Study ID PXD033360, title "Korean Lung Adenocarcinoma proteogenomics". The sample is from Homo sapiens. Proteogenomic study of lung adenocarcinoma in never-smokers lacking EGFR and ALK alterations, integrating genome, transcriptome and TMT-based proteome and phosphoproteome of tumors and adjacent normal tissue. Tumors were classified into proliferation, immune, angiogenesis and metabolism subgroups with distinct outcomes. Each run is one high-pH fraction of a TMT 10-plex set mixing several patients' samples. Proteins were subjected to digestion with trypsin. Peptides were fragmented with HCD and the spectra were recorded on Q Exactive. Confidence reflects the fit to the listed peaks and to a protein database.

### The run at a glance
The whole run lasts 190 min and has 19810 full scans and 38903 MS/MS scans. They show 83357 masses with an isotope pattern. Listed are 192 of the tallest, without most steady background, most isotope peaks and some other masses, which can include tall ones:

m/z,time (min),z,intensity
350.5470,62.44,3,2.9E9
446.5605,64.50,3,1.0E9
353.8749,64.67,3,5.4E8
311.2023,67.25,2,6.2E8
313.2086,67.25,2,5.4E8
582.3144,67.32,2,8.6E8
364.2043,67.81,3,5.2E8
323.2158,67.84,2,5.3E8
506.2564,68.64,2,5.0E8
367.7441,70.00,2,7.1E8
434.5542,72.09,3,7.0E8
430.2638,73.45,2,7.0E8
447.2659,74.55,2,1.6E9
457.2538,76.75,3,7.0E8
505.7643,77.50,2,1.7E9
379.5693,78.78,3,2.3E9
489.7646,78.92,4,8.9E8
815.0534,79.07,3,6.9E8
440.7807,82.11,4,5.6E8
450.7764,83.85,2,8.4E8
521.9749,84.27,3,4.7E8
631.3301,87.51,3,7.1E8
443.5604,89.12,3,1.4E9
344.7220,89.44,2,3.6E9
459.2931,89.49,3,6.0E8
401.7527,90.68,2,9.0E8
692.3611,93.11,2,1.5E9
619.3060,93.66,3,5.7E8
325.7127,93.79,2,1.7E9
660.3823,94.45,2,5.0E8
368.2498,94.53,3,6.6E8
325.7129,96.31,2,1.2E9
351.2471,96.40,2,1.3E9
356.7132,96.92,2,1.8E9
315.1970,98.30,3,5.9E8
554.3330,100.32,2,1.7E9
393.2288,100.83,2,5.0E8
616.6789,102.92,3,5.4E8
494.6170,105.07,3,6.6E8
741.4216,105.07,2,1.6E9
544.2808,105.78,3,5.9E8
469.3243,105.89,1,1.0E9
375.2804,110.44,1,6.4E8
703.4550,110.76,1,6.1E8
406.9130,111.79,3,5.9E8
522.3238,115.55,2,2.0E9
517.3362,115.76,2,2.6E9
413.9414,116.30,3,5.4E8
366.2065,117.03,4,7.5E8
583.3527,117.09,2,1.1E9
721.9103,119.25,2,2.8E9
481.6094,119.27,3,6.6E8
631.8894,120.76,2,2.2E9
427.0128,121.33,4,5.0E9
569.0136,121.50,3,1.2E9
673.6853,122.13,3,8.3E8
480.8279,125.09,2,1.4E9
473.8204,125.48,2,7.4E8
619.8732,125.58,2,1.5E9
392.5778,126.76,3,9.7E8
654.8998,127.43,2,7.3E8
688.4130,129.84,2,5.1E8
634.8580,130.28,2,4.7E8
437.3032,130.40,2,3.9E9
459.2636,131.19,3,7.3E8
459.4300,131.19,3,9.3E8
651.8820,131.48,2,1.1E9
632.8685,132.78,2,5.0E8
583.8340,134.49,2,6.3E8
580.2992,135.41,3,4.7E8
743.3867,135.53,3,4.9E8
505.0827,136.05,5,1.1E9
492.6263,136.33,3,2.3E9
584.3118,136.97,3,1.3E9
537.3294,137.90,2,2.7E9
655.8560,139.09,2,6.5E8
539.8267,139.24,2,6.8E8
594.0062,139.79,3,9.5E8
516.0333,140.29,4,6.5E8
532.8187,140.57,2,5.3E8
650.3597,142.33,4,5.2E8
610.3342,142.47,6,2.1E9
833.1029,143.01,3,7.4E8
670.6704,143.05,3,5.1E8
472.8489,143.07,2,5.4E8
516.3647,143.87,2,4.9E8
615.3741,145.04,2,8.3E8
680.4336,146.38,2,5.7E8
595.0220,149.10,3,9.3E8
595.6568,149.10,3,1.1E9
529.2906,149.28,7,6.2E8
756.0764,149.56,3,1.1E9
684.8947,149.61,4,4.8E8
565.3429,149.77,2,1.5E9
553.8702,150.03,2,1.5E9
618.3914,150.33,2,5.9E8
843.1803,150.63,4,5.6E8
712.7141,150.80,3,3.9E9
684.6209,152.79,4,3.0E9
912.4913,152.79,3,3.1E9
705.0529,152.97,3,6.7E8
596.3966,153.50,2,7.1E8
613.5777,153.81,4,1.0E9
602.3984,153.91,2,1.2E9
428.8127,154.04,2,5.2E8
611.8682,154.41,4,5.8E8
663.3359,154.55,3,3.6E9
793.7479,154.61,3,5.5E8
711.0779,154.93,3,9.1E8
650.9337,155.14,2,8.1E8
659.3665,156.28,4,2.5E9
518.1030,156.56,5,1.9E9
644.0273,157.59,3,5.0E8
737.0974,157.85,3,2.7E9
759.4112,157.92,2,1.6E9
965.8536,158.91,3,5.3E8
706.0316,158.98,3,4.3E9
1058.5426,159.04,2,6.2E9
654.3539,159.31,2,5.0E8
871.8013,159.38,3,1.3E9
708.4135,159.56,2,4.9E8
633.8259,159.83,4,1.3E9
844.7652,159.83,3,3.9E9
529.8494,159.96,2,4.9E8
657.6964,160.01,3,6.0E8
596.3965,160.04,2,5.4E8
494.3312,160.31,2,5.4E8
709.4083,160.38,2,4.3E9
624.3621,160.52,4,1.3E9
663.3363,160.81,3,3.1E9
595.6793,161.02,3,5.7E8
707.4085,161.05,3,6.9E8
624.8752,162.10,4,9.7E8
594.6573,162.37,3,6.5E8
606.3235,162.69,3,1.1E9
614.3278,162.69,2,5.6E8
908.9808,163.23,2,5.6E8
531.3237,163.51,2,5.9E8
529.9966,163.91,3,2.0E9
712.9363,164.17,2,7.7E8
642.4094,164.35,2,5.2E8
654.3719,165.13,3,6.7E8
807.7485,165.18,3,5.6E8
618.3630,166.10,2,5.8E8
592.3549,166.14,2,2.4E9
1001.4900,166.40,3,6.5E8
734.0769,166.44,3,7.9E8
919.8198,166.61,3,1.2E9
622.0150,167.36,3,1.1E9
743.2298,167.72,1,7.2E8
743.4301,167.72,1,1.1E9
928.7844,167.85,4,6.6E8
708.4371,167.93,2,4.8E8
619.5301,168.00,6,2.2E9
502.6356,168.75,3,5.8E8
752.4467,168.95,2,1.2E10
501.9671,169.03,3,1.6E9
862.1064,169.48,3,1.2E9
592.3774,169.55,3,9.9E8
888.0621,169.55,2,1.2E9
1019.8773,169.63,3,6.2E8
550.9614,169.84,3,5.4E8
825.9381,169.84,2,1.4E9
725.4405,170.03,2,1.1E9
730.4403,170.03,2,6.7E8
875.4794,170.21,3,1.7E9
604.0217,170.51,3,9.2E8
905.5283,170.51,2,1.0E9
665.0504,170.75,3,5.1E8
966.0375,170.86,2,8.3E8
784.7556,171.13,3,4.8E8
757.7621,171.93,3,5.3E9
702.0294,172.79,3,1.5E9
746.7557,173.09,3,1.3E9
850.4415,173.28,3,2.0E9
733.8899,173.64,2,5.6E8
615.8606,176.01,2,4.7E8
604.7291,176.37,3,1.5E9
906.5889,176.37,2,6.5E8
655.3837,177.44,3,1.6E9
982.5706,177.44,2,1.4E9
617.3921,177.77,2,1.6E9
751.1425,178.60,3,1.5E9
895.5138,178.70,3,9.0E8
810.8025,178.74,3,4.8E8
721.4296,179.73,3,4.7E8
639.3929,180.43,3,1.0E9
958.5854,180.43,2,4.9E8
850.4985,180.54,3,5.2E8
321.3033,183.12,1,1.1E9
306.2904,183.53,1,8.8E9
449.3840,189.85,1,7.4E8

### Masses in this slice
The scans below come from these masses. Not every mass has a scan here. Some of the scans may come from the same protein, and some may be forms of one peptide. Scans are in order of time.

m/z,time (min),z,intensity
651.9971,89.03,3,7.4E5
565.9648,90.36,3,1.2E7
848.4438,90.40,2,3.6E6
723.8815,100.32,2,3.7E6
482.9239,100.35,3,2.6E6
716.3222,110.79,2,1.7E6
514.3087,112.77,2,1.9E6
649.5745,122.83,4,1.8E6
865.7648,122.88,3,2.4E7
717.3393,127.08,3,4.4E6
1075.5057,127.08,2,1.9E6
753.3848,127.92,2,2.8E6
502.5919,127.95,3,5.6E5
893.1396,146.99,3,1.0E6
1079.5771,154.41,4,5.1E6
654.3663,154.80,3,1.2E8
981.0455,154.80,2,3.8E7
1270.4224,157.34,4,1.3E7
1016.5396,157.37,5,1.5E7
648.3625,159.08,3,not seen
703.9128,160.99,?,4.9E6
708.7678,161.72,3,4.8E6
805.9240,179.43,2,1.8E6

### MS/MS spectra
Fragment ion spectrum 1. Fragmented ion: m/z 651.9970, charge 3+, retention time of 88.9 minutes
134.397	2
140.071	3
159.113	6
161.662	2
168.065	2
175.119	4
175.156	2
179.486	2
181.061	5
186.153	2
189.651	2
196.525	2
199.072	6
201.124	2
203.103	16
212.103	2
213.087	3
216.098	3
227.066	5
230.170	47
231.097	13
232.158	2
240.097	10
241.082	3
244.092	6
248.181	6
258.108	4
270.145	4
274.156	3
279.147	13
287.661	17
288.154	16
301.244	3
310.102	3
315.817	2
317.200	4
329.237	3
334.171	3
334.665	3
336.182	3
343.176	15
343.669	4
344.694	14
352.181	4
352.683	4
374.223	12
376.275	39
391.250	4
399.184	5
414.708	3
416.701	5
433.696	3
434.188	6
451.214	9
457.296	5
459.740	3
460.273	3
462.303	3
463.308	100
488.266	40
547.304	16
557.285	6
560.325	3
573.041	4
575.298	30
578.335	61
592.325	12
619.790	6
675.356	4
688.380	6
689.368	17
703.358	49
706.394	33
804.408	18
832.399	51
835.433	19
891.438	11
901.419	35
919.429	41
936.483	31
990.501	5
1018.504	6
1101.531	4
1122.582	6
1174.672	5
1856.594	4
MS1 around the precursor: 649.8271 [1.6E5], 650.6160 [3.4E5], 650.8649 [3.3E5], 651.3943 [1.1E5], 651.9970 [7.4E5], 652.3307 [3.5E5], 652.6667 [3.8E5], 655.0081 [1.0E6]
Rank 1: [TMT6plex]-SGNSQESVTEQDSK[TMT6plex]
Certainty: 0.99
Other candidates: -
Matched peaks: 463.31 = y2, 578.34 = y3, 832.40 = b6, 703.36 = b5, 230.17 = tag ion, 919.43 = b7, 488.27 = b3, 376.28 = y1, 901.42 = b7-H2O, 706.39 = y4, 936.48 = y6, 575.30 = b4, 835.43 = y5, 804.41 = a6, 689.37 = y4-NH3, 288.15 = int. SVT, 547.30 = a4, 203.10 = int. TE-CO, 344.69 = y4-H2O(2+), 231.10 = int. TE, 374.22 = b2, 891.44 = a7, 240.10 = int. QE-H2O, 244.09 = int. QD, 1018.50 = b8, 557.29 = b4-H2O, 1122.58 = y8, 688.38 = y4-H2O, 990.50 = a8, 270.15 = int. SVT-H2O, 1101.53 = b9-H2O, 258.11 = int. QE, 317.20 = b1, 459.74 = y6-H2O(2+), 560.33 = y3-H2O, 460.27 = a3, 213.09 = int. TE-H2O, 216.10 = int. SQ, 232.16 = y2(2+), 201.12 = int. VT

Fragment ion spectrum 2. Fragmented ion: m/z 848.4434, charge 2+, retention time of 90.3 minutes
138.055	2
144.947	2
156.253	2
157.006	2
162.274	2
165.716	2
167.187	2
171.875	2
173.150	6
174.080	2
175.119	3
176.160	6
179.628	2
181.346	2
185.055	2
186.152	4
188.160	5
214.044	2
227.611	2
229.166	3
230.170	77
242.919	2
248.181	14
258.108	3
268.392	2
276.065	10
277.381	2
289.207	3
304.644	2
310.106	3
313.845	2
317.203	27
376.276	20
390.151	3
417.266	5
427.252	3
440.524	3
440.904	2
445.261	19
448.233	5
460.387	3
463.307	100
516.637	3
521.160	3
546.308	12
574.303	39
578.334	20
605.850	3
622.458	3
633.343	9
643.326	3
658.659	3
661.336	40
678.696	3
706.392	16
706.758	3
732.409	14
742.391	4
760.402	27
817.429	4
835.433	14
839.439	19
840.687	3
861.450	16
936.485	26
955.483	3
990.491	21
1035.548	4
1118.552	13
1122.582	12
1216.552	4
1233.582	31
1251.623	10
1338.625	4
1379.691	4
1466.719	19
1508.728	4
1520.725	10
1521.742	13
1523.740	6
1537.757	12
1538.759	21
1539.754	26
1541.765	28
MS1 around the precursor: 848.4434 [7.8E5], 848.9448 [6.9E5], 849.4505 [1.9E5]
Compared with scan 1, this peptide measures about 258.10 Da lighter. Shared peaks include scan 1's b1, y1, y2, y3, y4, y5, y6 and y8. Shifted by that mass: that scan's b5 to 445.26 (b2 here), b6 to 574.30 (b3 here), b7 to 661.34 (b4 here), b8 to 760.40 (b5 here).
Rank 1: [TMT6plex]-SQESVTEQDSK[TMT6plex]
Certainty: 0.99
Other candidates: -
Matched peaks: 463.31 = y2, 230.17 = tag ion, 661.34 = b4, 574.30 = b3, 1233.58 = b9, 760.40 = b5, 317.20 = b1, 936.49 = y6, 990.49 = b7, 578.33 = y3, 376.28 = y1, 445.26 = b2, 839.44 = p-H2O(2+), 706.39 = y4, 861.45 = b6, 732.41 = a5, 835.43 = y5, 1118.55 = b8, 546.31 = a3, 1122.58 = y8, 1251.62 = y9, 633.34 = a4, 417.27 = a2, 1035.55 = y7, 742.39 = b5-H2O, 817.43 = y5-H2O, 1216.55 = b9-NH3, 1379.69 = y10, 427.25 = b2-H2O, 643.33 = b4-H2O, 289.21 = a1, 258.11 = int. QE

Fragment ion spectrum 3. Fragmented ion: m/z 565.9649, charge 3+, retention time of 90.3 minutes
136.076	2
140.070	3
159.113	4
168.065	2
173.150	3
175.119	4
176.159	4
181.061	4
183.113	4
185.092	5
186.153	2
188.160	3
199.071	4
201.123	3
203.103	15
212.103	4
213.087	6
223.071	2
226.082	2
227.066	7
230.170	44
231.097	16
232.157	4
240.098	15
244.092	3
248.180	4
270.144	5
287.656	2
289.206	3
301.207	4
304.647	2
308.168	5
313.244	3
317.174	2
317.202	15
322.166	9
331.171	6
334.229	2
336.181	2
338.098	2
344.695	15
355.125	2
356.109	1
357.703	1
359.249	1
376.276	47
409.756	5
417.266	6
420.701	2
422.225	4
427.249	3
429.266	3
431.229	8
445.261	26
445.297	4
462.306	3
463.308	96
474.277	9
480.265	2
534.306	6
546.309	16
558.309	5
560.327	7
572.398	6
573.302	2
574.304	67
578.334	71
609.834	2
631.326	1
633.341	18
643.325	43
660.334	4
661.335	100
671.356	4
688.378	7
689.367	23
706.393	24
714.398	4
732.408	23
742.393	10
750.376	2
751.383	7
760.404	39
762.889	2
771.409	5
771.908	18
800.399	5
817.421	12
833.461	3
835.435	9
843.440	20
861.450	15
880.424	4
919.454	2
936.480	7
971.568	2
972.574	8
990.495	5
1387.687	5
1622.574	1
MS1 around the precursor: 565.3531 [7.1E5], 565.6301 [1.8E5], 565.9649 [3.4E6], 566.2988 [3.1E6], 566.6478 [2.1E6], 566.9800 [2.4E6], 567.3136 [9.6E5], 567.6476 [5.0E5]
The same neutral mass as scan 2, in a different charge state and at about the same time. Recurring here: scan 2's b6, b7, y1, y2, y3, y4, y5 and y6.
Rank 1: [TMT6plex]-SQESVTEQDSK[TMT6plex]
Certainty: 0.99
Other candidates: -
Matched peaks: 661.34 = b4, 463.31 = y2, 578.33 = y3, 574.30 = b3, 376.28 = y1, 230.17 = tag ion, 643.33 = b4-H2O, 760.40 = b5, 445.26 = b2, 706.39 = y4, 732.41 = a5, 689.37 = y4-NH3, 843.44 = b6-H2O, 633.34 = a4, 231.10 = int. TE, 546.31 = a3, 317.20 = b1, 861.45 = b6, 203.10 = int. TE-CO, 344.70 = y4-H2O(2+), 817.42 = y5-H2O, 742.39 = b5-H2O, 835.44 = y5, 936.48 = y6, 560.33 = y3-H2O, 688.38 = y4-H2O, 417.27 = a2, 213.09 = int. TE-H2O, 990.50 = b7, 183.11 = int. VT-H2O, 232.16 = y2(2+), 445.30 = y2-H2O, 201.12 = int. VT, 244.09 = int. QD, 289.21 = a1, 427.25 = b2-H2O, 833.46 = a6, 919.45 = y6-NH3, 359.25 = y1-NH3

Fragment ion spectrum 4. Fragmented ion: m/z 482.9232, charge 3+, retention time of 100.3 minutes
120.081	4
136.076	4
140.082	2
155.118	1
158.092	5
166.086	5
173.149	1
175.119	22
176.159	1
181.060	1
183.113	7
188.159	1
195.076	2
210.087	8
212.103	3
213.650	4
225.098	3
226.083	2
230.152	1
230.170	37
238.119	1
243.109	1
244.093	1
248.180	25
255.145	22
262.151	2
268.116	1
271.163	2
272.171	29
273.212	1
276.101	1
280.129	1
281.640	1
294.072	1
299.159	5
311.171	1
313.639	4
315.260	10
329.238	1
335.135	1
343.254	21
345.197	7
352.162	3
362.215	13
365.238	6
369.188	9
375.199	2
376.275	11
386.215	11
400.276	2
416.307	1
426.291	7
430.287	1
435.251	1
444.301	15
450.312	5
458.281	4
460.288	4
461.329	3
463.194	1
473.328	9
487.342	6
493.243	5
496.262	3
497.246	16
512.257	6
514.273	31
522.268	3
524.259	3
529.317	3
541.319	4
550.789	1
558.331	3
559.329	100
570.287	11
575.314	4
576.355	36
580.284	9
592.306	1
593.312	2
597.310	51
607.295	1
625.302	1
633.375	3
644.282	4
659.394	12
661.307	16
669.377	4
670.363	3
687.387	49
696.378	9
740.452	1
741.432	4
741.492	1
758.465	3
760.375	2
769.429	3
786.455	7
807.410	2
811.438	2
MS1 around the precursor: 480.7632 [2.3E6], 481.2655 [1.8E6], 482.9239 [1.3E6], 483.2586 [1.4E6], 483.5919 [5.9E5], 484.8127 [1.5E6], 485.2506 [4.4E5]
Rank 1: [TMT6plex]-LTDQVM[Oxidation]QNPR
Certainty: 0.99
Other candidates: -
Matched peaks: 559.33 = b3, 597.31 = y5-CH4SO, 687.39 = b4, 230.17 = tag ion, 514.27 = y4, 272.17 = y2, 175.12 = y1, 255.15 = y2-NH3, 343.25 = b1, 661.31 = y5, 497.25 = y4-NH3, 444.30 = b2, 659.39 = a4, 386.22 = y3, 315.26 = a1, 696.38 = y6-CH4SO, 369.19 = y3-NH3, 426.29 = b2-H2O, 786.46 = b5, 158.09 = y1-NH3, 541.32 = b3-H2O, 644.28 = y5-NH3, 669.38 = b4-H2O, 212.10 = int. NP, 670.36 = b4-NH3, 758.47 = a5, 769.43 = b5-NH3, 496.26 = y4-H2O, 760.38 = y6, 243.11 = int. QN, 276.10 = int. M[Oxidation]Q, 416.31 = a2, 244.09 = int. DQ

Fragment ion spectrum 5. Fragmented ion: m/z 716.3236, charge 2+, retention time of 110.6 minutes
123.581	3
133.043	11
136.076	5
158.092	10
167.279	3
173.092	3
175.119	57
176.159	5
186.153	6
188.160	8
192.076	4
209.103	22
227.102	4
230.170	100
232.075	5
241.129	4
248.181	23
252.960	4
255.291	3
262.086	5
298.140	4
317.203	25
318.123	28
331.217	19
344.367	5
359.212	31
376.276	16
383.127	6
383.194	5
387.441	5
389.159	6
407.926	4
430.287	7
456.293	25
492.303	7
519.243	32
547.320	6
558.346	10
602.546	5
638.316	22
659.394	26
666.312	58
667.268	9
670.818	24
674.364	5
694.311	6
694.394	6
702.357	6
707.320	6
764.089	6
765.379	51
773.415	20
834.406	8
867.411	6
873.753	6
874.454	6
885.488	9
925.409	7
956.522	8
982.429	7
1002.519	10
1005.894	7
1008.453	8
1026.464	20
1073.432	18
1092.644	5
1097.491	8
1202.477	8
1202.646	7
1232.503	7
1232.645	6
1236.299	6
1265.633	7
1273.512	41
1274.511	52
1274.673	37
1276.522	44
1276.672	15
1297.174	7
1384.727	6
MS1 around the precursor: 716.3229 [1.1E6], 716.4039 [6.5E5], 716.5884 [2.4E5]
Rank 1: [TMT6plex]-EC[Carbamidomethyl]FVC[Carbamidomethyl]TAC[Carbamidomethyl]R
Certainty: 0.99
Other candidates: -
Matched peaks: 230.17 = tag ion, 666.31 = b3, 175.12 = y1, 765.38 = b4, 519.24 = b2, 359.21 = b1, 318.12 = y2-NH3, 638.32 = a3, 1026.46 = b6, 331.22 = a1, 1073.43 = y8, 133.04 = imm C(cam), 158.09 = y1-NH3, 667.27 = y5, 1097.49 = b7, 1008.45 = b6-H2O, 925.41 = b5, 707.32 = p-H2O(2+), 389.16 = y3-NH3

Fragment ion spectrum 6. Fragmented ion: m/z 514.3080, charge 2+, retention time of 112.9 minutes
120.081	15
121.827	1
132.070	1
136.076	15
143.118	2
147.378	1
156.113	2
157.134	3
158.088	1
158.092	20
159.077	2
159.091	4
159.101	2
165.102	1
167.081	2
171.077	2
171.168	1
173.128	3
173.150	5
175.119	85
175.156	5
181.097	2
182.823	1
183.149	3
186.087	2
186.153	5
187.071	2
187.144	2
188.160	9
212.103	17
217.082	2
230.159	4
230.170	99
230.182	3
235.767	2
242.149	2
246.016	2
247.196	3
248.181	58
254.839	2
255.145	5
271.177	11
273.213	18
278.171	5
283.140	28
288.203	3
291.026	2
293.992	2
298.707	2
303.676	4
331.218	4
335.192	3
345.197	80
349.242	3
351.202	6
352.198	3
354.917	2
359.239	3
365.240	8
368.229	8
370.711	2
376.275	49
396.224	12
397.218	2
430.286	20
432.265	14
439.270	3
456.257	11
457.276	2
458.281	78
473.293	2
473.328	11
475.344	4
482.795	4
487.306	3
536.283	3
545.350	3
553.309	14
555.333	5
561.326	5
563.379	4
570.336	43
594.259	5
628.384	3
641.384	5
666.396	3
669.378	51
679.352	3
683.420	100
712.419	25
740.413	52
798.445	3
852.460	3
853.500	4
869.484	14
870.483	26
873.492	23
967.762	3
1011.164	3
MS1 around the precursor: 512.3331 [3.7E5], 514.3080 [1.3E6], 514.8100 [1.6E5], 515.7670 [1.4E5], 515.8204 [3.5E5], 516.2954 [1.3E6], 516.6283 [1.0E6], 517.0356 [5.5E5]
Rank 1: [TMT6plex]-DIPNAIR
Certainty: 0.99
Other candidates: -
Matched peaks: 683.42 = y6, 230.17 = tag ion, 175.12 = y1, 345.20 = b1, 458.28 = b2, 740.41 = b5, 669.38 = b4, 570.34 = y5, 283.14 = int. PNA, 712.42 = a5, 430.29 = a2, 158.09 = y1-NH3, 212.10 = int. PN, 553.31 = y5-NH3, 396.22 = int. IPNA, 271.18 = y2-NH3, 456.26 = y4-NH3, 641.38 = a4, 555.33 = b3, 853.50 = b6, 666.40 = y6-NH3, 288.20 = y2, 359.24 = y3, 186.09 = int. NA

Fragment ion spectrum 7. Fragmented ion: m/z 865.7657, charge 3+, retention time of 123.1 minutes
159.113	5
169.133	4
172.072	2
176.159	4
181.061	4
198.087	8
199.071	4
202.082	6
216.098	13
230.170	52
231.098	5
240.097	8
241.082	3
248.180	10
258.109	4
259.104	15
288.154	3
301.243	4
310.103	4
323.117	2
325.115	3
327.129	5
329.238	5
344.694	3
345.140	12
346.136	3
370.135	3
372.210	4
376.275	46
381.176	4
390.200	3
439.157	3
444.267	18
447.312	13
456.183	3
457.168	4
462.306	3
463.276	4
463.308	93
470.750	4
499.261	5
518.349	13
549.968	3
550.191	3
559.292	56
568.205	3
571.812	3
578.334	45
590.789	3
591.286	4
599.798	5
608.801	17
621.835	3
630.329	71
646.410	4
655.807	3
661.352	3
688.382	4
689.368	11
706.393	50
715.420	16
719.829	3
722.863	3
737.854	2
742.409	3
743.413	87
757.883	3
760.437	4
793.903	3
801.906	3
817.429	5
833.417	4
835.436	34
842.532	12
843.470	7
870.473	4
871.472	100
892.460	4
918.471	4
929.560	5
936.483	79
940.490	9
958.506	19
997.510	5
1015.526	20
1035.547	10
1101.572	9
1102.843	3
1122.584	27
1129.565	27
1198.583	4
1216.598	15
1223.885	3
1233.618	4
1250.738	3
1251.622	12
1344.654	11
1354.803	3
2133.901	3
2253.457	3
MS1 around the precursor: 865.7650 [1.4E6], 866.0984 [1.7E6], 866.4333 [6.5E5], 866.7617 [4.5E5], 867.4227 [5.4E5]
Against scan 1, this peptide measures about 641.31 Da heavier. The peaks in common include that scan's y1, y2, y3, y4, y5, y6 and y8. Shifted by that mass: scan 1's b1 to 958.51 (b7 here), b2 to 1015.53 (b8 here), b3 to 1129.57 (b9 here), b4 to 1216.60 (b10 here), b5 to 1344.65 (b11 here).
Rank 1: [TMT6plex]-VDN[Deamidated]ALQSGNSQESVTEQDSK[TMT6plex]
Certainty: 0.99
Other candidates: -
Matched peaks: 871.47 = b6, 463.31 = y2, 743.41 = b5, 936.48 = y6, 630.33 = b4, 559.29 = b3, 230.17 = tag ion, 706.39 = y4, 376.28 = y1, 578.33 = y3, 835.44 = y5, 1122.58 = y8, 1129.57 = b9, 1015.53 = b8, 958.51 = b7, 444.27 = b2, 715.42 = a5, 1216.60 = b10, 259.10 = int. SGN, 216.10 = int. QS, 1251.62 = y9, 345.14 = int. SQE, 689.37 = y4-NH3, 1344.65 = b11, 1035.55 = y7, 940.49 = b7-H2O, 1101.57 = a9, 198.09 = int. QS-H2O, 240.10 = int. QE-H2O, 202.08 = int. NS, 329.24 = b1, 817.43 = y5-H2O, 231.10 = int. TE, 997.51 = b8-H2O, 327.13 = int. SQE-H2O, 1233.62 = y9-H2O, 918.47 = y6-H2O, 301.24 = a1, 688.38 = y4-H2O, 258.11 = int. QE, 1198.58 = b10-H2O, 346.14 = int. SGNS, 288.15 = int. SVT, 344.69 = y4-H2O(2+), 172.07 = int. GN

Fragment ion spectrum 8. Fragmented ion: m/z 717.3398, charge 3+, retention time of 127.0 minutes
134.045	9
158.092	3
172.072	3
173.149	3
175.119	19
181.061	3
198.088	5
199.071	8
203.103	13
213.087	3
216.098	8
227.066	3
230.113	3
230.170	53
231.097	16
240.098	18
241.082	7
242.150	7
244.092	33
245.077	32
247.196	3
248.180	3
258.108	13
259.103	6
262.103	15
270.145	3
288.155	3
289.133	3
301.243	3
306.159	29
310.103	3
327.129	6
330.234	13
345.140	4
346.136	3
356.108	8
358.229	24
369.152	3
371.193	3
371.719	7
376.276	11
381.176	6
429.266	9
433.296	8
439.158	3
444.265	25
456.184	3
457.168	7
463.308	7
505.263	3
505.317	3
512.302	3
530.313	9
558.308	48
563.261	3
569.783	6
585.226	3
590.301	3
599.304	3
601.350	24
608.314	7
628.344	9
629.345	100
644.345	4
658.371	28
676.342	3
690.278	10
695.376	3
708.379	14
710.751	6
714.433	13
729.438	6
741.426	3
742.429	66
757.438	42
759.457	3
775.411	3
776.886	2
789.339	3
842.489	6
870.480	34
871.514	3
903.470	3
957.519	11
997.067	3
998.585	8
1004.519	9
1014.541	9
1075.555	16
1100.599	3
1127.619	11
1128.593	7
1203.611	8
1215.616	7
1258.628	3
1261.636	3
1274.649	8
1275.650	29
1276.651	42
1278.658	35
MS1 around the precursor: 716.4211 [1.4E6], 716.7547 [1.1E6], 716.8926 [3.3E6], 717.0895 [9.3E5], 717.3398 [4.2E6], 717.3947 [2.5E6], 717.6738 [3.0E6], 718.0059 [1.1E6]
Rank 1: [TMT6plex]-VDNALQSGNSQESVTEQD
Certainty: 0.99
Other candidates: -
Matched peaks: 629.35 = b4, 742.43 = b5, 230.17 = tag ion, 558.31 = b3, 870.48 = b6, 244.09 = y2-H2O, 245.08 = y2-NH3, 444.27 = b2, 601.35 = a4, 262.10 = y2, 714.43 = a5, 957.52 = b7, 530.31 = a3, 1014.54 = b8, 134.05 = y1, 1215.62 = b10, 1128.59 = b9, 259.10 = int. SGN, 842.49 = a6, 327.13 = int. SQE-H2O, 345.14 = int. SQE, 301.24 = a1, 270.15 = int. SVT-H2O, 288.16 = int. SVT, 346.14 = int. SGNS

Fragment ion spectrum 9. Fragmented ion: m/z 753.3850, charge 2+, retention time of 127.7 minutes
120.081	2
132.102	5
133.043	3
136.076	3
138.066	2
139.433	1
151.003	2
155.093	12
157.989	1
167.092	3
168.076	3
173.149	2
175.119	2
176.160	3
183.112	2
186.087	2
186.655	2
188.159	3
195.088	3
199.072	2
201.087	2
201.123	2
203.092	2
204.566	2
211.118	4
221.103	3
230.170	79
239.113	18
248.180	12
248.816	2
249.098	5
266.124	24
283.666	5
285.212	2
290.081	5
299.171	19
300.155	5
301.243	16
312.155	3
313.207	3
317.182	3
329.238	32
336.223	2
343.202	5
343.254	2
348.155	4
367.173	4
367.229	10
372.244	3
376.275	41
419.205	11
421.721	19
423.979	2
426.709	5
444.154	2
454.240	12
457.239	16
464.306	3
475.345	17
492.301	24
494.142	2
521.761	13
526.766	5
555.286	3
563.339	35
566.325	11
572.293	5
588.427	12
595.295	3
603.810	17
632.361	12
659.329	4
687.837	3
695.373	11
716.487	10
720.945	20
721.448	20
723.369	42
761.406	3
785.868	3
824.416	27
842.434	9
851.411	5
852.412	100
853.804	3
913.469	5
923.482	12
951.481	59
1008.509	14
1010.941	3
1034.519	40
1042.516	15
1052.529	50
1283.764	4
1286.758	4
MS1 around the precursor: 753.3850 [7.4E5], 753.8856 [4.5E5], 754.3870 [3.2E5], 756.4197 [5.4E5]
Rank 1: [TMT6plex]-VYAC[Carbamidomethyl]EVTHQGL
Certainty: 0.99
Other candidates: -
Matched peaks: 852.41 = b5, 230.17 = tag ion, 951.48 = b6, 1052.53 = b7, 723.37 = b4, 1034.52 = b7-H2O, 563.34 = b3, 329.24 = b1, 824.42 = a5, 266.12 = int. HQ, 492.30 = b2, 299.17 = y3-H2O, 239.11 = int. TH, 301.24 = a1, 923.48 = a6, 454.24 = y4, 695.37 = a4, 300.16 = y3-NH3, 290.08 = int. C[Carbamidomethyl]E, 132.10 = y1, 367.17 = int. THQ, 659.33 = b9(2+), 211.12 = int. TH-CO, 687.84 = b10(2+), 595.30 = b8(2+), 464.31 = a2, 555.29 = y5, 221.10 = int. TH-H2O, 133.04 = imm C(cam), 136.08 = imm Y, 317.18 = y3, 201.12 = int. VT, 186.09 = int. QG, 183.11 = int. VT-H2O

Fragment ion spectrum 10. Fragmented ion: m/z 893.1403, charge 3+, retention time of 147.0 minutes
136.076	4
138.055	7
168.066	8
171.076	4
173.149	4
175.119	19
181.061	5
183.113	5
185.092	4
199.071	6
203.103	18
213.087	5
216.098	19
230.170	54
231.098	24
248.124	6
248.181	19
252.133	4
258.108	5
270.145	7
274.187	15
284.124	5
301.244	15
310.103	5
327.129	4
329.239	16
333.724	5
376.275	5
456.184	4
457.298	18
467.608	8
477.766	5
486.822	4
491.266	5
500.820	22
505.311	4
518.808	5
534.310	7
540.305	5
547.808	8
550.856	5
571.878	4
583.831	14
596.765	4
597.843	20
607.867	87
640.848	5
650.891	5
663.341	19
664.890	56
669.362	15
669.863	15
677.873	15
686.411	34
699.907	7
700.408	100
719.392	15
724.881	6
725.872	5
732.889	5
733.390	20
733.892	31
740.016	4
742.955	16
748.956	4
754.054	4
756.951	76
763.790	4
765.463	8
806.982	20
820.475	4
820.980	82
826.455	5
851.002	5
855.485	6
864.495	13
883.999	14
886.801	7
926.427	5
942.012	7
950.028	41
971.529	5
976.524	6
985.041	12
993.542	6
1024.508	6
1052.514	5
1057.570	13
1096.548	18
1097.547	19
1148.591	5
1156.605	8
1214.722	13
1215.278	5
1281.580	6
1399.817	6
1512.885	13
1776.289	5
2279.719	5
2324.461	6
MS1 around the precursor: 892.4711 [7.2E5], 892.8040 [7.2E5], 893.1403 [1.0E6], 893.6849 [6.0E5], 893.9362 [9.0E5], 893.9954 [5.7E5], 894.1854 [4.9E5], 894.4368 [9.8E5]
Rank 1: [TMT6plex]-VQWK[TMT6plex]VDNALQSGNSQESVTE
Certainty: 0.90
Other candidates: -
Matched peaks: 700.41 = b8(2+), 607.87 = b6(2+), 820.98 = b10(2+), 756.95 = b9(2+), 664.89 = b7(2+), 230.17 = tag ion, 950.03 = b13(2+), 231.10 = y2-H2O, 500.82 = b4(2+), 216.10 = int. QS, 457.30 = b2, 329.24 = b1, 301.24 = a1, 884.00 = b12-H2O(2+), 1214.72 = b6, 864.50 = b11(2+), 1057.57 = b15(2+), 1512.89 = b9, 1156.61 = b17-H2O(2+), 855.49 = b11-H2O(2+), 1399.82 = b8, 993.54 = b14(2+), 258.11 = int. QE

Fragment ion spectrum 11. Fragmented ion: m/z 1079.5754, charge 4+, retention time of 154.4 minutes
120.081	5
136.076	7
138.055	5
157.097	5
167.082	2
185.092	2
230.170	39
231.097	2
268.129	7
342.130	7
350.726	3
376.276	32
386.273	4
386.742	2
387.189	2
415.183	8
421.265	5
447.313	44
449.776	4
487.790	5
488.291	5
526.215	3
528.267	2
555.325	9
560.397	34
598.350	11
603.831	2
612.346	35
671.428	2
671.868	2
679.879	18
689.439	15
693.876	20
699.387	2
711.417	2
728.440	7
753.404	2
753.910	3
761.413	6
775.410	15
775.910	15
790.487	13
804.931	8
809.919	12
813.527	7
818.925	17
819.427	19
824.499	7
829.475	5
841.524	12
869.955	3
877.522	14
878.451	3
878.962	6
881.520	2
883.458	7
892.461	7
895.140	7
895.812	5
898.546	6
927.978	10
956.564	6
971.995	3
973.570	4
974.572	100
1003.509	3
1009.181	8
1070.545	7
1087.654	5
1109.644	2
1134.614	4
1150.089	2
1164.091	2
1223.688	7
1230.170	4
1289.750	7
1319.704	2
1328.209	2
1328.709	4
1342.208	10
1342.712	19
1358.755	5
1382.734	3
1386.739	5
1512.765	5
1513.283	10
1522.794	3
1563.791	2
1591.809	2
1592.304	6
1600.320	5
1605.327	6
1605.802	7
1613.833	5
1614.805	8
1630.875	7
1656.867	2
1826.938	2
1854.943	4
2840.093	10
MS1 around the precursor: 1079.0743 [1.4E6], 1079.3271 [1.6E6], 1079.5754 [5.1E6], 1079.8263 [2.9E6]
Rank 1: [TMT6plex]-RGWVLGPNNYYSFASQQQK[TMT6plex]PEDTTIPSTELAK[TMT6plex] isolated at M+2
Certainty: 0.98
Other candidates: -
Matched peaks: 974.57 = y7, 447.31 = y2, 230.17 = tag ion, 612.35 = b9(2+), 560.40 = y3, 376.28 = y1, 693.88 = b10(2+), 819.43 = b12(2+)+i, 1342.71 = b19(2+)+i, 818.93 = b12(2+), 775.91 = b11(2+)+i, 689.44 = y4, 775.41 = b11(2+), 877.52 = y6, 790.49 = y5, 841.52 = b5, 809.92 = b12-H2O(2+), 927.98 = b14(2+), 1342.21 = b19(2+), 555.33 = b8(2+), 415.18 = int. PSTE, 892.46 = b13(2+), 813.53 = a5, 728.44 = b4, 895.14 = b19(3+), 883.46 = b13-H2O(2+), 1630.88 = y13, 342.13 = int. PED, 1223.69 = b9, 136.08 = imm Y, 1289.75 = y10, 824.50 = b5-NH3, 956.56 = y7-H2O, 898.55 = b6, 1386.74 = b10, 1087.65 = y8, 1358.76 = a10, 1613.83 = b24(2+), 488.29 = y7(2+)+i, 1512.77 = b22(2+), 421.27 = b5(2+), 487.79 = y7(2+), 120.08 = imm F, 157.10 = int. PS-CO, 1230.17 = y18(2+), 1854.94 = b14, 449.78 = b6(2+), 386.27 = b1, 1382.73 = y21(2+), 386.74 = y5-H2O(2+), 231.10 = int. TE, 528.27 = int. PSTEL, 603.83 = b9-NH3(2+), 1109.64 = b8, 881.52 = b6-NH3, 671.43 = y4-H2O, 167.08 = int. PS-H2O, 185.09 = int. PS, 711.42 = b4-NH3, 699.39 = int. K[TMT6plex]PED

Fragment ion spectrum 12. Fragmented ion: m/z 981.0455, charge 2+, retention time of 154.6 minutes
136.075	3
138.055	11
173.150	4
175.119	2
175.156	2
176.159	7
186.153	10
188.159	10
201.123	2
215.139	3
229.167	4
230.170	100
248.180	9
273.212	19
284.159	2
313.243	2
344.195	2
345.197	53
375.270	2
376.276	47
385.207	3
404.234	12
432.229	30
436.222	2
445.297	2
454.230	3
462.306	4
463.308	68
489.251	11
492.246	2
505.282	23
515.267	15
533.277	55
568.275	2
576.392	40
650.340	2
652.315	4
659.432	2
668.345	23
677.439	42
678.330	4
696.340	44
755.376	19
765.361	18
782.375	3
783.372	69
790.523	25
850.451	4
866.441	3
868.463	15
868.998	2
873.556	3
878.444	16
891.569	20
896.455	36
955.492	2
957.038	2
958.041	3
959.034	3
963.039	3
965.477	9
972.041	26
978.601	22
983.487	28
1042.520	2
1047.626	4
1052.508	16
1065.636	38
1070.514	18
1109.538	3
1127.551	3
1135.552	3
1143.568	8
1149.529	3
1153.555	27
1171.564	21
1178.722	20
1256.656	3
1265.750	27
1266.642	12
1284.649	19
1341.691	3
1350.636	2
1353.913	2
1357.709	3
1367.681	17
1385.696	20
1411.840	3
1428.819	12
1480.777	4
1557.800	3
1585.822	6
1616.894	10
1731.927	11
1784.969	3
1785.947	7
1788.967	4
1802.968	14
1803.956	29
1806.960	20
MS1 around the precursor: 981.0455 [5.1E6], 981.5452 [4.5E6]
Rank 1: [TMT6plex]-DSTYSLSSTLTLSK[TMT6plex]
Certainty: 0.99
Other candidates: -
Matched peaks: 230.17 = tag ion, 783.37 = b5, 463.31 = y2, 533.28 = b3, 345.20 = b1, 376.28 = y1, 696.34 = b4, 677.44 = y4, 576.39 = y3, 1065.64 = y8, 896.46 = b6, 432.23 = b2, 983.49 = b7, 1153.56 = b9-H2O, 1265.75 = y10, 972.04 = p-H2O(2+), 790.52 = y5, 668.35 = a4, 505.28 = a3, 978.60 = y7, 1171.56 = b9, 1178.72 = y9, 891.57 = y6, 1385.70 = b11, 755.38 = a5, 1284.65 = b10, 1070.51 = b8, 765.36 = b5-H2O, 1367.68 = b11-H2O, 1052.51 = b8-H2O, 878.44 = b6-H2O, 868.46 = a6, 515.27 = b3-H2O, 404.23 = a2, 1266.64 = b10-H2O, 1428.82 = y11, 1616.89 = y13, 965.48 = b7-H2O, 1143.57 = a9, 1585.82 = b13, 1480.78 = b12-H2O, 678.33 = b4-H2O, 1047.63 = y8-H2O, 1256.66 = a10, 215.14 = int. TL, 1357.71 = a11, 873.56 = y6-H2O, 136.08 = imm Y, 445.30 = y2-H2O, 1042.52 = a8, 659.43 = y4-H2O, 955.49 = a7, 201.12 = int. SL

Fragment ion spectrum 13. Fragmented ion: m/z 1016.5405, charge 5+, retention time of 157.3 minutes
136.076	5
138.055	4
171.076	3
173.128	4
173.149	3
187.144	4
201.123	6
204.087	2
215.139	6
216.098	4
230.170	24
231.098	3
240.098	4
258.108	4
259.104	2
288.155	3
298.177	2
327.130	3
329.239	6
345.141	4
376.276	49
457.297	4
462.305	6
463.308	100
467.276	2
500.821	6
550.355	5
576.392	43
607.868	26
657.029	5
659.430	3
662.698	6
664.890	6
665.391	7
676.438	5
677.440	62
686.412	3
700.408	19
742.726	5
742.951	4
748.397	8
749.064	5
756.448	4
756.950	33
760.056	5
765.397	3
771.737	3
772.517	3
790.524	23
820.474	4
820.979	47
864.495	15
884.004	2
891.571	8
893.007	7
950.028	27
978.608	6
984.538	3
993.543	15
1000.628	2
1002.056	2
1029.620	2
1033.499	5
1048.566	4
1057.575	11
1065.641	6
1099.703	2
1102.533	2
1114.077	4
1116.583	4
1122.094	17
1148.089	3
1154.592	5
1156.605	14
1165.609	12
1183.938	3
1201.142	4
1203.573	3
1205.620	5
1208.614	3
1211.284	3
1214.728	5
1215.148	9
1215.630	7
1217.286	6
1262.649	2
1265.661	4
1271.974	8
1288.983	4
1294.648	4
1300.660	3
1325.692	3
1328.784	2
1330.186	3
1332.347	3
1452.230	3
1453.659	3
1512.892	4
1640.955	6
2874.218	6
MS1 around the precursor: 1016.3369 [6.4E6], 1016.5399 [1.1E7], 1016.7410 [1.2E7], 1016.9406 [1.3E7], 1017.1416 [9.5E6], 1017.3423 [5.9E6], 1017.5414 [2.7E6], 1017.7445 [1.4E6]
Rank 1: [TMT6plex]-VQWK[TMT6plex]VDNALQSGNSQESVTEQDSK[TMT6plex]DSTYSLSSTLTLSK[TMT6plex] isolated at M+1
Certainty: 0.90
Other candidates: [TMT6plex]-VQWK[TMT6plex]VDNALQSGNSQESVTEQ[Deamidated]DSK[TMT6plex]DSTYSLSSTLTLSK[TMT6plex] (0.10)
Matched peaks for the leading candidate: 463.31 = y2, 677.44 = y4, 376.28 = y1, 820.98 = b10(2+), 576.39 = y3, 756.95 = b9(2+), 950.03 = b13(2+), 607.87 = b6(2+), 230.17 = tag ion, 790.52 = y5, 700.41 = b8(2+), 1122.09 = b16(2+), 993.54 = b14(2+), 864.50 = b11(2+), 1156.61 = b17-H2O(2+), 1165.61 = b17(2+), 1057.58 = b15(2+), 1215.15 = b18(2+), 891.57 = y6, 893.01 = b12(2+), 665.39 = b7(2+)+i, 664.89 = b7(2+), 978.61 = y7, 1065.64 = y8, 329.24 = b1, 215.14 = int. TL, 1640.96 = b10, 500.82 = b4(2+), 201.12 = int. VT, 1217.29 = b27(3+), 550.36 = b5(2+), 136.08 = imm Y, 1154.59 = b25(3+), 1214.73 = b6, 457.30 = b2, 258.11 = int. QE, 187.14 = int. TL-CO, 1265.66 = b19(2+), 1201.14 = y18-H2O(2+), 173.13 = int. VT-CO, 240.10 = int. QE-H2O, 216.10 = int. QS, 1512.89 = b9, 1048.57 = b15-H2O(2+), 345.14 = int. SQE, 327.13 = int. SQE-H2O, 984.54 = b14-H2O(2+), 288.16 = int. SVT, 1300.66 = b29(3+), 1330.19 = b20(2+), 659.43 = y4-H2O, 231.10 = int. TE, 772.52 = y5-H2O, 1328.78 = b7, 884.00 = b12-H2O(2+), 1000.63 = b4, 1099.70 = b5, 259.10 = int. SGN

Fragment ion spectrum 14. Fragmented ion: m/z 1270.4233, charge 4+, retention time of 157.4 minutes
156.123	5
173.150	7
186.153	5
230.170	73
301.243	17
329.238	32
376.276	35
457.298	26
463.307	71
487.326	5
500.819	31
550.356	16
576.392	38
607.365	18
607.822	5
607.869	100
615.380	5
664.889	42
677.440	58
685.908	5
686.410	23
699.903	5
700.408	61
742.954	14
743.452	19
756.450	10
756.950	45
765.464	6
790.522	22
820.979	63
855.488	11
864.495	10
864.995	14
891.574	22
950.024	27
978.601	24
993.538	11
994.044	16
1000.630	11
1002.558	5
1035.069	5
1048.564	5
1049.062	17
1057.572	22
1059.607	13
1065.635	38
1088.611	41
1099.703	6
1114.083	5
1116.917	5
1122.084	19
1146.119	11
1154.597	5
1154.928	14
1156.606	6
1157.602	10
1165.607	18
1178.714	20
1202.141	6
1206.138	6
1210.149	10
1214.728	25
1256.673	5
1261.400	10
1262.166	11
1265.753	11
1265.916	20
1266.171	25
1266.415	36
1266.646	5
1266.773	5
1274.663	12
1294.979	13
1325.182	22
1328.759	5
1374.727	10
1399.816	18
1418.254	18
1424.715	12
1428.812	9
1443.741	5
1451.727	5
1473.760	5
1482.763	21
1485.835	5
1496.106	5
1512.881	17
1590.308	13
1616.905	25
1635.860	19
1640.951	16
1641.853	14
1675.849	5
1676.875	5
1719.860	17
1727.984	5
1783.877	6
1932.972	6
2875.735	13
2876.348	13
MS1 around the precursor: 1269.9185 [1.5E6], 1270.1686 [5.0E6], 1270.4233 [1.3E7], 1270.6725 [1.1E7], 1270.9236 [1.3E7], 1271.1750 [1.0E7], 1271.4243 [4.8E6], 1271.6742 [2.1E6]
Rank 1: [TMT6plex]-VQWK[TMT6plex]VDNALQSGNSQESVTEQDSK[TMT6plex]DSTYSLSSTLTLSK[TMT6plex] isolated at M+1
Certainty: 0.99
Other candidates: -
Matched peaks: 607.87 = b6(2+), 230.17 = tag ion, 463.31 = y2, 820.98 = b10(2+), 700.41 = b8(2+), 677.44 = y4, 756.95 = b9(2+), 664.89 = b7(2+), 1088.61 = y16(2+), 576.39 = y3, 1065.64 = y8, 376.28 = y1, 329.24 = b1, 500.82 = b4(2+), 950.02 = b13(2+), 457.30 = b2, 1616.91 = y13, 1214.73 = b6, 1266.17 = y19-NH3(2+), 978.60 = y7, 1325.18 = y20(2+), 1057.57 = b15(2+), 891.57 = y6, 790.52 = y5, 1482.76 = y23(2+), 1265.92 = p-NH3(4+), 1178.71 = y9, 1122.08 = b16(2+), 1418.25 = y22(2+), 1399.82 = b8, 1165.61 = b17(2+), 1512.88 = b9, 1049.06 = b15-NH3(2+), 301.24 = a1, 994.04 = b14(2+)+i, 550.36 = b5(2+), 1640.95 = b10, 1154.93 = b25(3+)+i, 865.00 = b11(2+)+i, 1590.31 = y25(2+), 1274.66 = y19(2+), 855.49 = b11-H2O(2+), 1146.12 = y17(2+), 1265.75 = y10, 993.54 = b14(2+), 1000.63 = b4, 864.50 = b11(2+), 1374.73 = y21(2+), 1210.15 = y18(2+), 1428.81 = y11, 1099.70 = b5, 1156.61 = b17-H2O(2+), 1206.14 = b18-H2O(2+), 1473.76 = y23-H2O(2+), 1675.85 = y27(2+), 1727.98 = b11, 1048.56 = b15-H2O(2+), 1451.73 = b22(2+), 615.38 = a3, 1154.60 = b25(3+), 1328.76 = b7, 1256.67 = b19-H2O(2+)

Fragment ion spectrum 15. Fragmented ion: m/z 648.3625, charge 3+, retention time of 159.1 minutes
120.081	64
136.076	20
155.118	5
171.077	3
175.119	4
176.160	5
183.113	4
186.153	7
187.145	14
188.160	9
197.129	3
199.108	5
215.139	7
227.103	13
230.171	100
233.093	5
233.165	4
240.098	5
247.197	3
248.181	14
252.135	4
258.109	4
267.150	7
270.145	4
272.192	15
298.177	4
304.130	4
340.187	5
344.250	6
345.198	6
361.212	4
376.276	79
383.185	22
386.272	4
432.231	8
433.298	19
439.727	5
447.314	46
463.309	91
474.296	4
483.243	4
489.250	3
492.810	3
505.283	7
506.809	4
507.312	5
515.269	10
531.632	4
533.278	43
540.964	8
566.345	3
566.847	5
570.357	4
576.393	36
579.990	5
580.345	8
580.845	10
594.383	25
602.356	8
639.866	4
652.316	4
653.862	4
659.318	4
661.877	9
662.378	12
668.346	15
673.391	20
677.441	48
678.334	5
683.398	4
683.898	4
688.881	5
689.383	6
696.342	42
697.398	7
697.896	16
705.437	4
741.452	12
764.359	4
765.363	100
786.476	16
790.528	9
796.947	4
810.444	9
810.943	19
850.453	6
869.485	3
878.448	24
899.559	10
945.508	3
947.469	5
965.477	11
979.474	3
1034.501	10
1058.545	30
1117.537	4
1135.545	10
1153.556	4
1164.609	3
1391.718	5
Against scan 12, the neutral mass is about 18.01 Da lighter. Recurring here: that scan's b2, b3, b4, y1, y2, y3, y4 and y5. Shifted by that mass: that scan's b5 to 765.36, b6 to 878.45, b7 to 965.48, b9 to 1153.56.
Rank 1: [TMT6plex]-DSTYS[Dehydrated]LSSTLTLSK[TMT6plex]
Certainty: 0.90
Other candidates: -
Matched peaks: 230.17 = tag ion, 765.36 = b5, 463.31 = y2, 376.28 = y1, 677.44 = y4, 533.28 = b3, 696.34 = b4, 576.39 = y3, 878.45 = b6, 136.08 = imm Y, 668.35 = a4, 187.15 = int. TL-CO, 965.48 = b7, 1034.50 = b8-H2O, 1135.55 = b9-H2O, 515.27 = b3-H2O, 790.53 = y5, 432.23 = b2, 697.40 = y11-NH3(2+), 505.28 = a3, 215.14 = int. TL, 345.20 = b1, 850.45 = a6, 678.33 = b4-H2O, 233.09 = int. YS[Dehydrated], 155.12 = int. S[Dehydrated]L-CO, 947.47 = b7-H2O, 1153.56 = b9, 270.15 = int. S[Dehydrated]LS, 183.11 = int. S[Dehydrated]L, 252.14 = int. S[Dehydrated]LS-H2O, 197.13 = int. TL-H2O

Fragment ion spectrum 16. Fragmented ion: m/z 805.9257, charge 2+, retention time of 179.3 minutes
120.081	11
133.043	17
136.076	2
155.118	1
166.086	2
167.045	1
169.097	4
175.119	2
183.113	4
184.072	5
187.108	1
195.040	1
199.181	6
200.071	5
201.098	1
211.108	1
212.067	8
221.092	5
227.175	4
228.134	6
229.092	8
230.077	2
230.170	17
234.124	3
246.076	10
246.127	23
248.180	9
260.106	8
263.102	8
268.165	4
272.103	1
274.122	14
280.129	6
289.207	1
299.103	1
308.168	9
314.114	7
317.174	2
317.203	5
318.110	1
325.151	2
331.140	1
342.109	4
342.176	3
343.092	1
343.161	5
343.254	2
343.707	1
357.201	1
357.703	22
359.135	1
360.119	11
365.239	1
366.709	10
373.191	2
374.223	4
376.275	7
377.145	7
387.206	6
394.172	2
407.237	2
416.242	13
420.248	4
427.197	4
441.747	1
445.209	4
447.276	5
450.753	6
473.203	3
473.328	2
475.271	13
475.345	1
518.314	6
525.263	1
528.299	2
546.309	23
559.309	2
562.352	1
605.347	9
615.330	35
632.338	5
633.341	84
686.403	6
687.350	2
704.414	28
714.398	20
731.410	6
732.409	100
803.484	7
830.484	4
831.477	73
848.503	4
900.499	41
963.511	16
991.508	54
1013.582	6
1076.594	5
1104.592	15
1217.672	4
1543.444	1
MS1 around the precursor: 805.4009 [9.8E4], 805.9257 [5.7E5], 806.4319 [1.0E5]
Rank 1: [TMT6plex]-SGTASVVC[Carbamidomethyl]LLNNF
Certainty: 0.99
Other candidates: -
Matched peaks: 732.41 = b6, 633.34 = b5, 831.48 = b7, 991.51 = b8, 615.33 = b5-H2O, 704.41 = a6, 246.13 = int. C[Carbamidomethyl]L-CO, 546.31 = b4, 714.40 = b6-H2O, 230.17 = tag ion, 133.04 = imm C(cam), 963.51 = a8, 1104.59 = b9, 274.12 = int. C[Carbamidomethyl]L, 475.27 = b3, 120.08 = imm F, 605.35 = a5, 263.10 = y2-NH3, 260.11 = int. VC[Carbamidomethyl], 229.09 = int. NN, 377.15 = y3-NH3, 803.48 = a7, 228.13 = int. LN, 387.21 = int. C[Carbamidomethyl]LL, 518.31 = a4, 280.13 = y2, 199.18 = int. LL-CO, 447.28 = a3, 317.20 = b1, 1076.59 = a9, 227.18 = int. LL, 1217.67 = b10, 374.22 = b2, 169.10 = int. SV-H2O, 342.18 = int. LNN, 166.09 = y1, 373.19 = int. VC[Carbamidomethyl]L, 528.30 = b4-H2O, 394.17 = y3, 289.21 = a1, 201.10 = int. NN-CO, 187.11 = int. SV

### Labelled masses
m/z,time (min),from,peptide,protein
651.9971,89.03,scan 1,[TMT6plex]-SGNSQESVTEQDSK[TMT6plex],Immunoglobulin kappa light chain (P0DOX7) (or a close relative)
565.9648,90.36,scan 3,[TMT6plex]-SQESVTEQDSK[TMT6plex],Immunoglobulin kappa light chain (P0DOX7) (or a close relative)
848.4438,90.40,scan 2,[TMT6plex]-SQESVTEQDSK[TMT6plex],Immunoglobulin kappa light chain (P0DOX7) (or a close relative)
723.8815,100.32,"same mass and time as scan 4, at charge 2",[TMT6plex]-LTDQVM[Oxidation]QNPR,NAP1L4
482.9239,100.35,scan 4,[TMT6plex]-LTDQVM[Oxidation]QNPR,NAP1L4
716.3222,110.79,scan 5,[TMT6plex]-EC[Carbamidomethyl]FVC[Carbamidomethyl]TAC[Carbamidomethyl]R,FHL2
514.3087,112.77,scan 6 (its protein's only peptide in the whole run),[TMT6plex]-DIPNAIR,PIEZO1 (rests on one peptide)
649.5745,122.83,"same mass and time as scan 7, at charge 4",[TMT6plex]-VDN[Deamidated]ALQSGNSQESVTEQDSK[TMT6plex],Immunoglobulin kappa light chain (P0DOX7) (or a close relative)
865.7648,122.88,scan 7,[TMT6plex]-VDN[Deamidated]ALQSGNSQESVTEQDSK[TMT6plex],Immunoglobulin kappa light chain (P0DOX7) (or a close relative)
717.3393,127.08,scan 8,[TMT6plex]-VDNALQSGNSQESVTEQD,Immunoglobulin kappa light chain (P0DOX7) (or a close relative)
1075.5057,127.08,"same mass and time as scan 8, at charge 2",[TMT6plex]-VDNALQSGNSQESVTEQD,Immunoglobulin kappa light chain (P0DOX7) (or a close relative)
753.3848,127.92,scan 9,[TMT6plex]-VYAC[Carbamidomethyl]EVTHQGL,Immunoglobulin kappa light chain (P0DOX7) (or a close relative)
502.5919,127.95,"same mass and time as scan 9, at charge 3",[TMT6plex]-VYAC[Carbamidomethyl]EVTHQGL,Immunoglobulin kappa light chain (P0DOX7) (or a close relative)
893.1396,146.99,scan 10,[TMT6plex]-VQWK[TMT6plex]VDNALQSGNSQESVTE,Immunoglobulin kappa light chain (P0DOX7) (or a close relative)
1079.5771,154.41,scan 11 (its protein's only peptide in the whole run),[TMT6plex]-RGWVLGPNNYYSFASQQQK[TMT6plex]PEDTTIPSTELAK[TMT6plex] isolated at M+2,PSMD8 (rests on one peptide)
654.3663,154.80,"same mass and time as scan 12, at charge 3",[TMT6plex]-DSTYSLSSTLTLSK[TMT6plex],Immunoglobulin kappa light chain (P0DOX7) (or a close relative)
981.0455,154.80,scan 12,[TMT6plex]-DSTYSLSSTLTLSK[TMT6plex],Immunoglobulin kappa light chain (P0DOX7) (or a close relative)
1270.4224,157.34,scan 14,[TMT6plex]-VQWK[TMT6plex]VDNALQSGNSQESVTEQDSK[TMT6plex]DSTYSLSSTLTLSK[TMT6plex] isolated at M+1,Immunoglobulin kappa light chain (P0DOX7) (or a close relative)
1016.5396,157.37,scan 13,[TMT6plex]-VQWK[TMT6plex]VDNALQSGNSQESVTEQDSK[TMT6plex]DSTYSLSSTLTLSK[TMT6plex] isolated at M+1,Immunoglobulin kappa light chain (P0DOX7) (or a close relative)
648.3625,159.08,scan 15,[TMT6plex]-DSTYS[Dehydrated]LSSTLTLSK[TMT6plex],Immunoglobulin kappa light chain (P0DOX7) (or a close relative)
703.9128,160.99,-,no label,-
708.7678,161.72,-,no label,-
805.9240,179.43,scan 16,[TMT6plex]-SGTASVVC[Carbamidomethyl]LLNNF,Immunoglobulin kappa light chain (P0DOX7) (or a close relative)

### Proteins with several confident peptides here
- Scans 1, 2, 3, 7, 8, 9, 10, 12, 13, 14, 15 and 16: 9 peptides of Immunoglobulin kappa light chain (P0DOX7). These scans cover residues 127-139, 146-183 and 191-201 of its 214 residues. Each could also come from a close relative.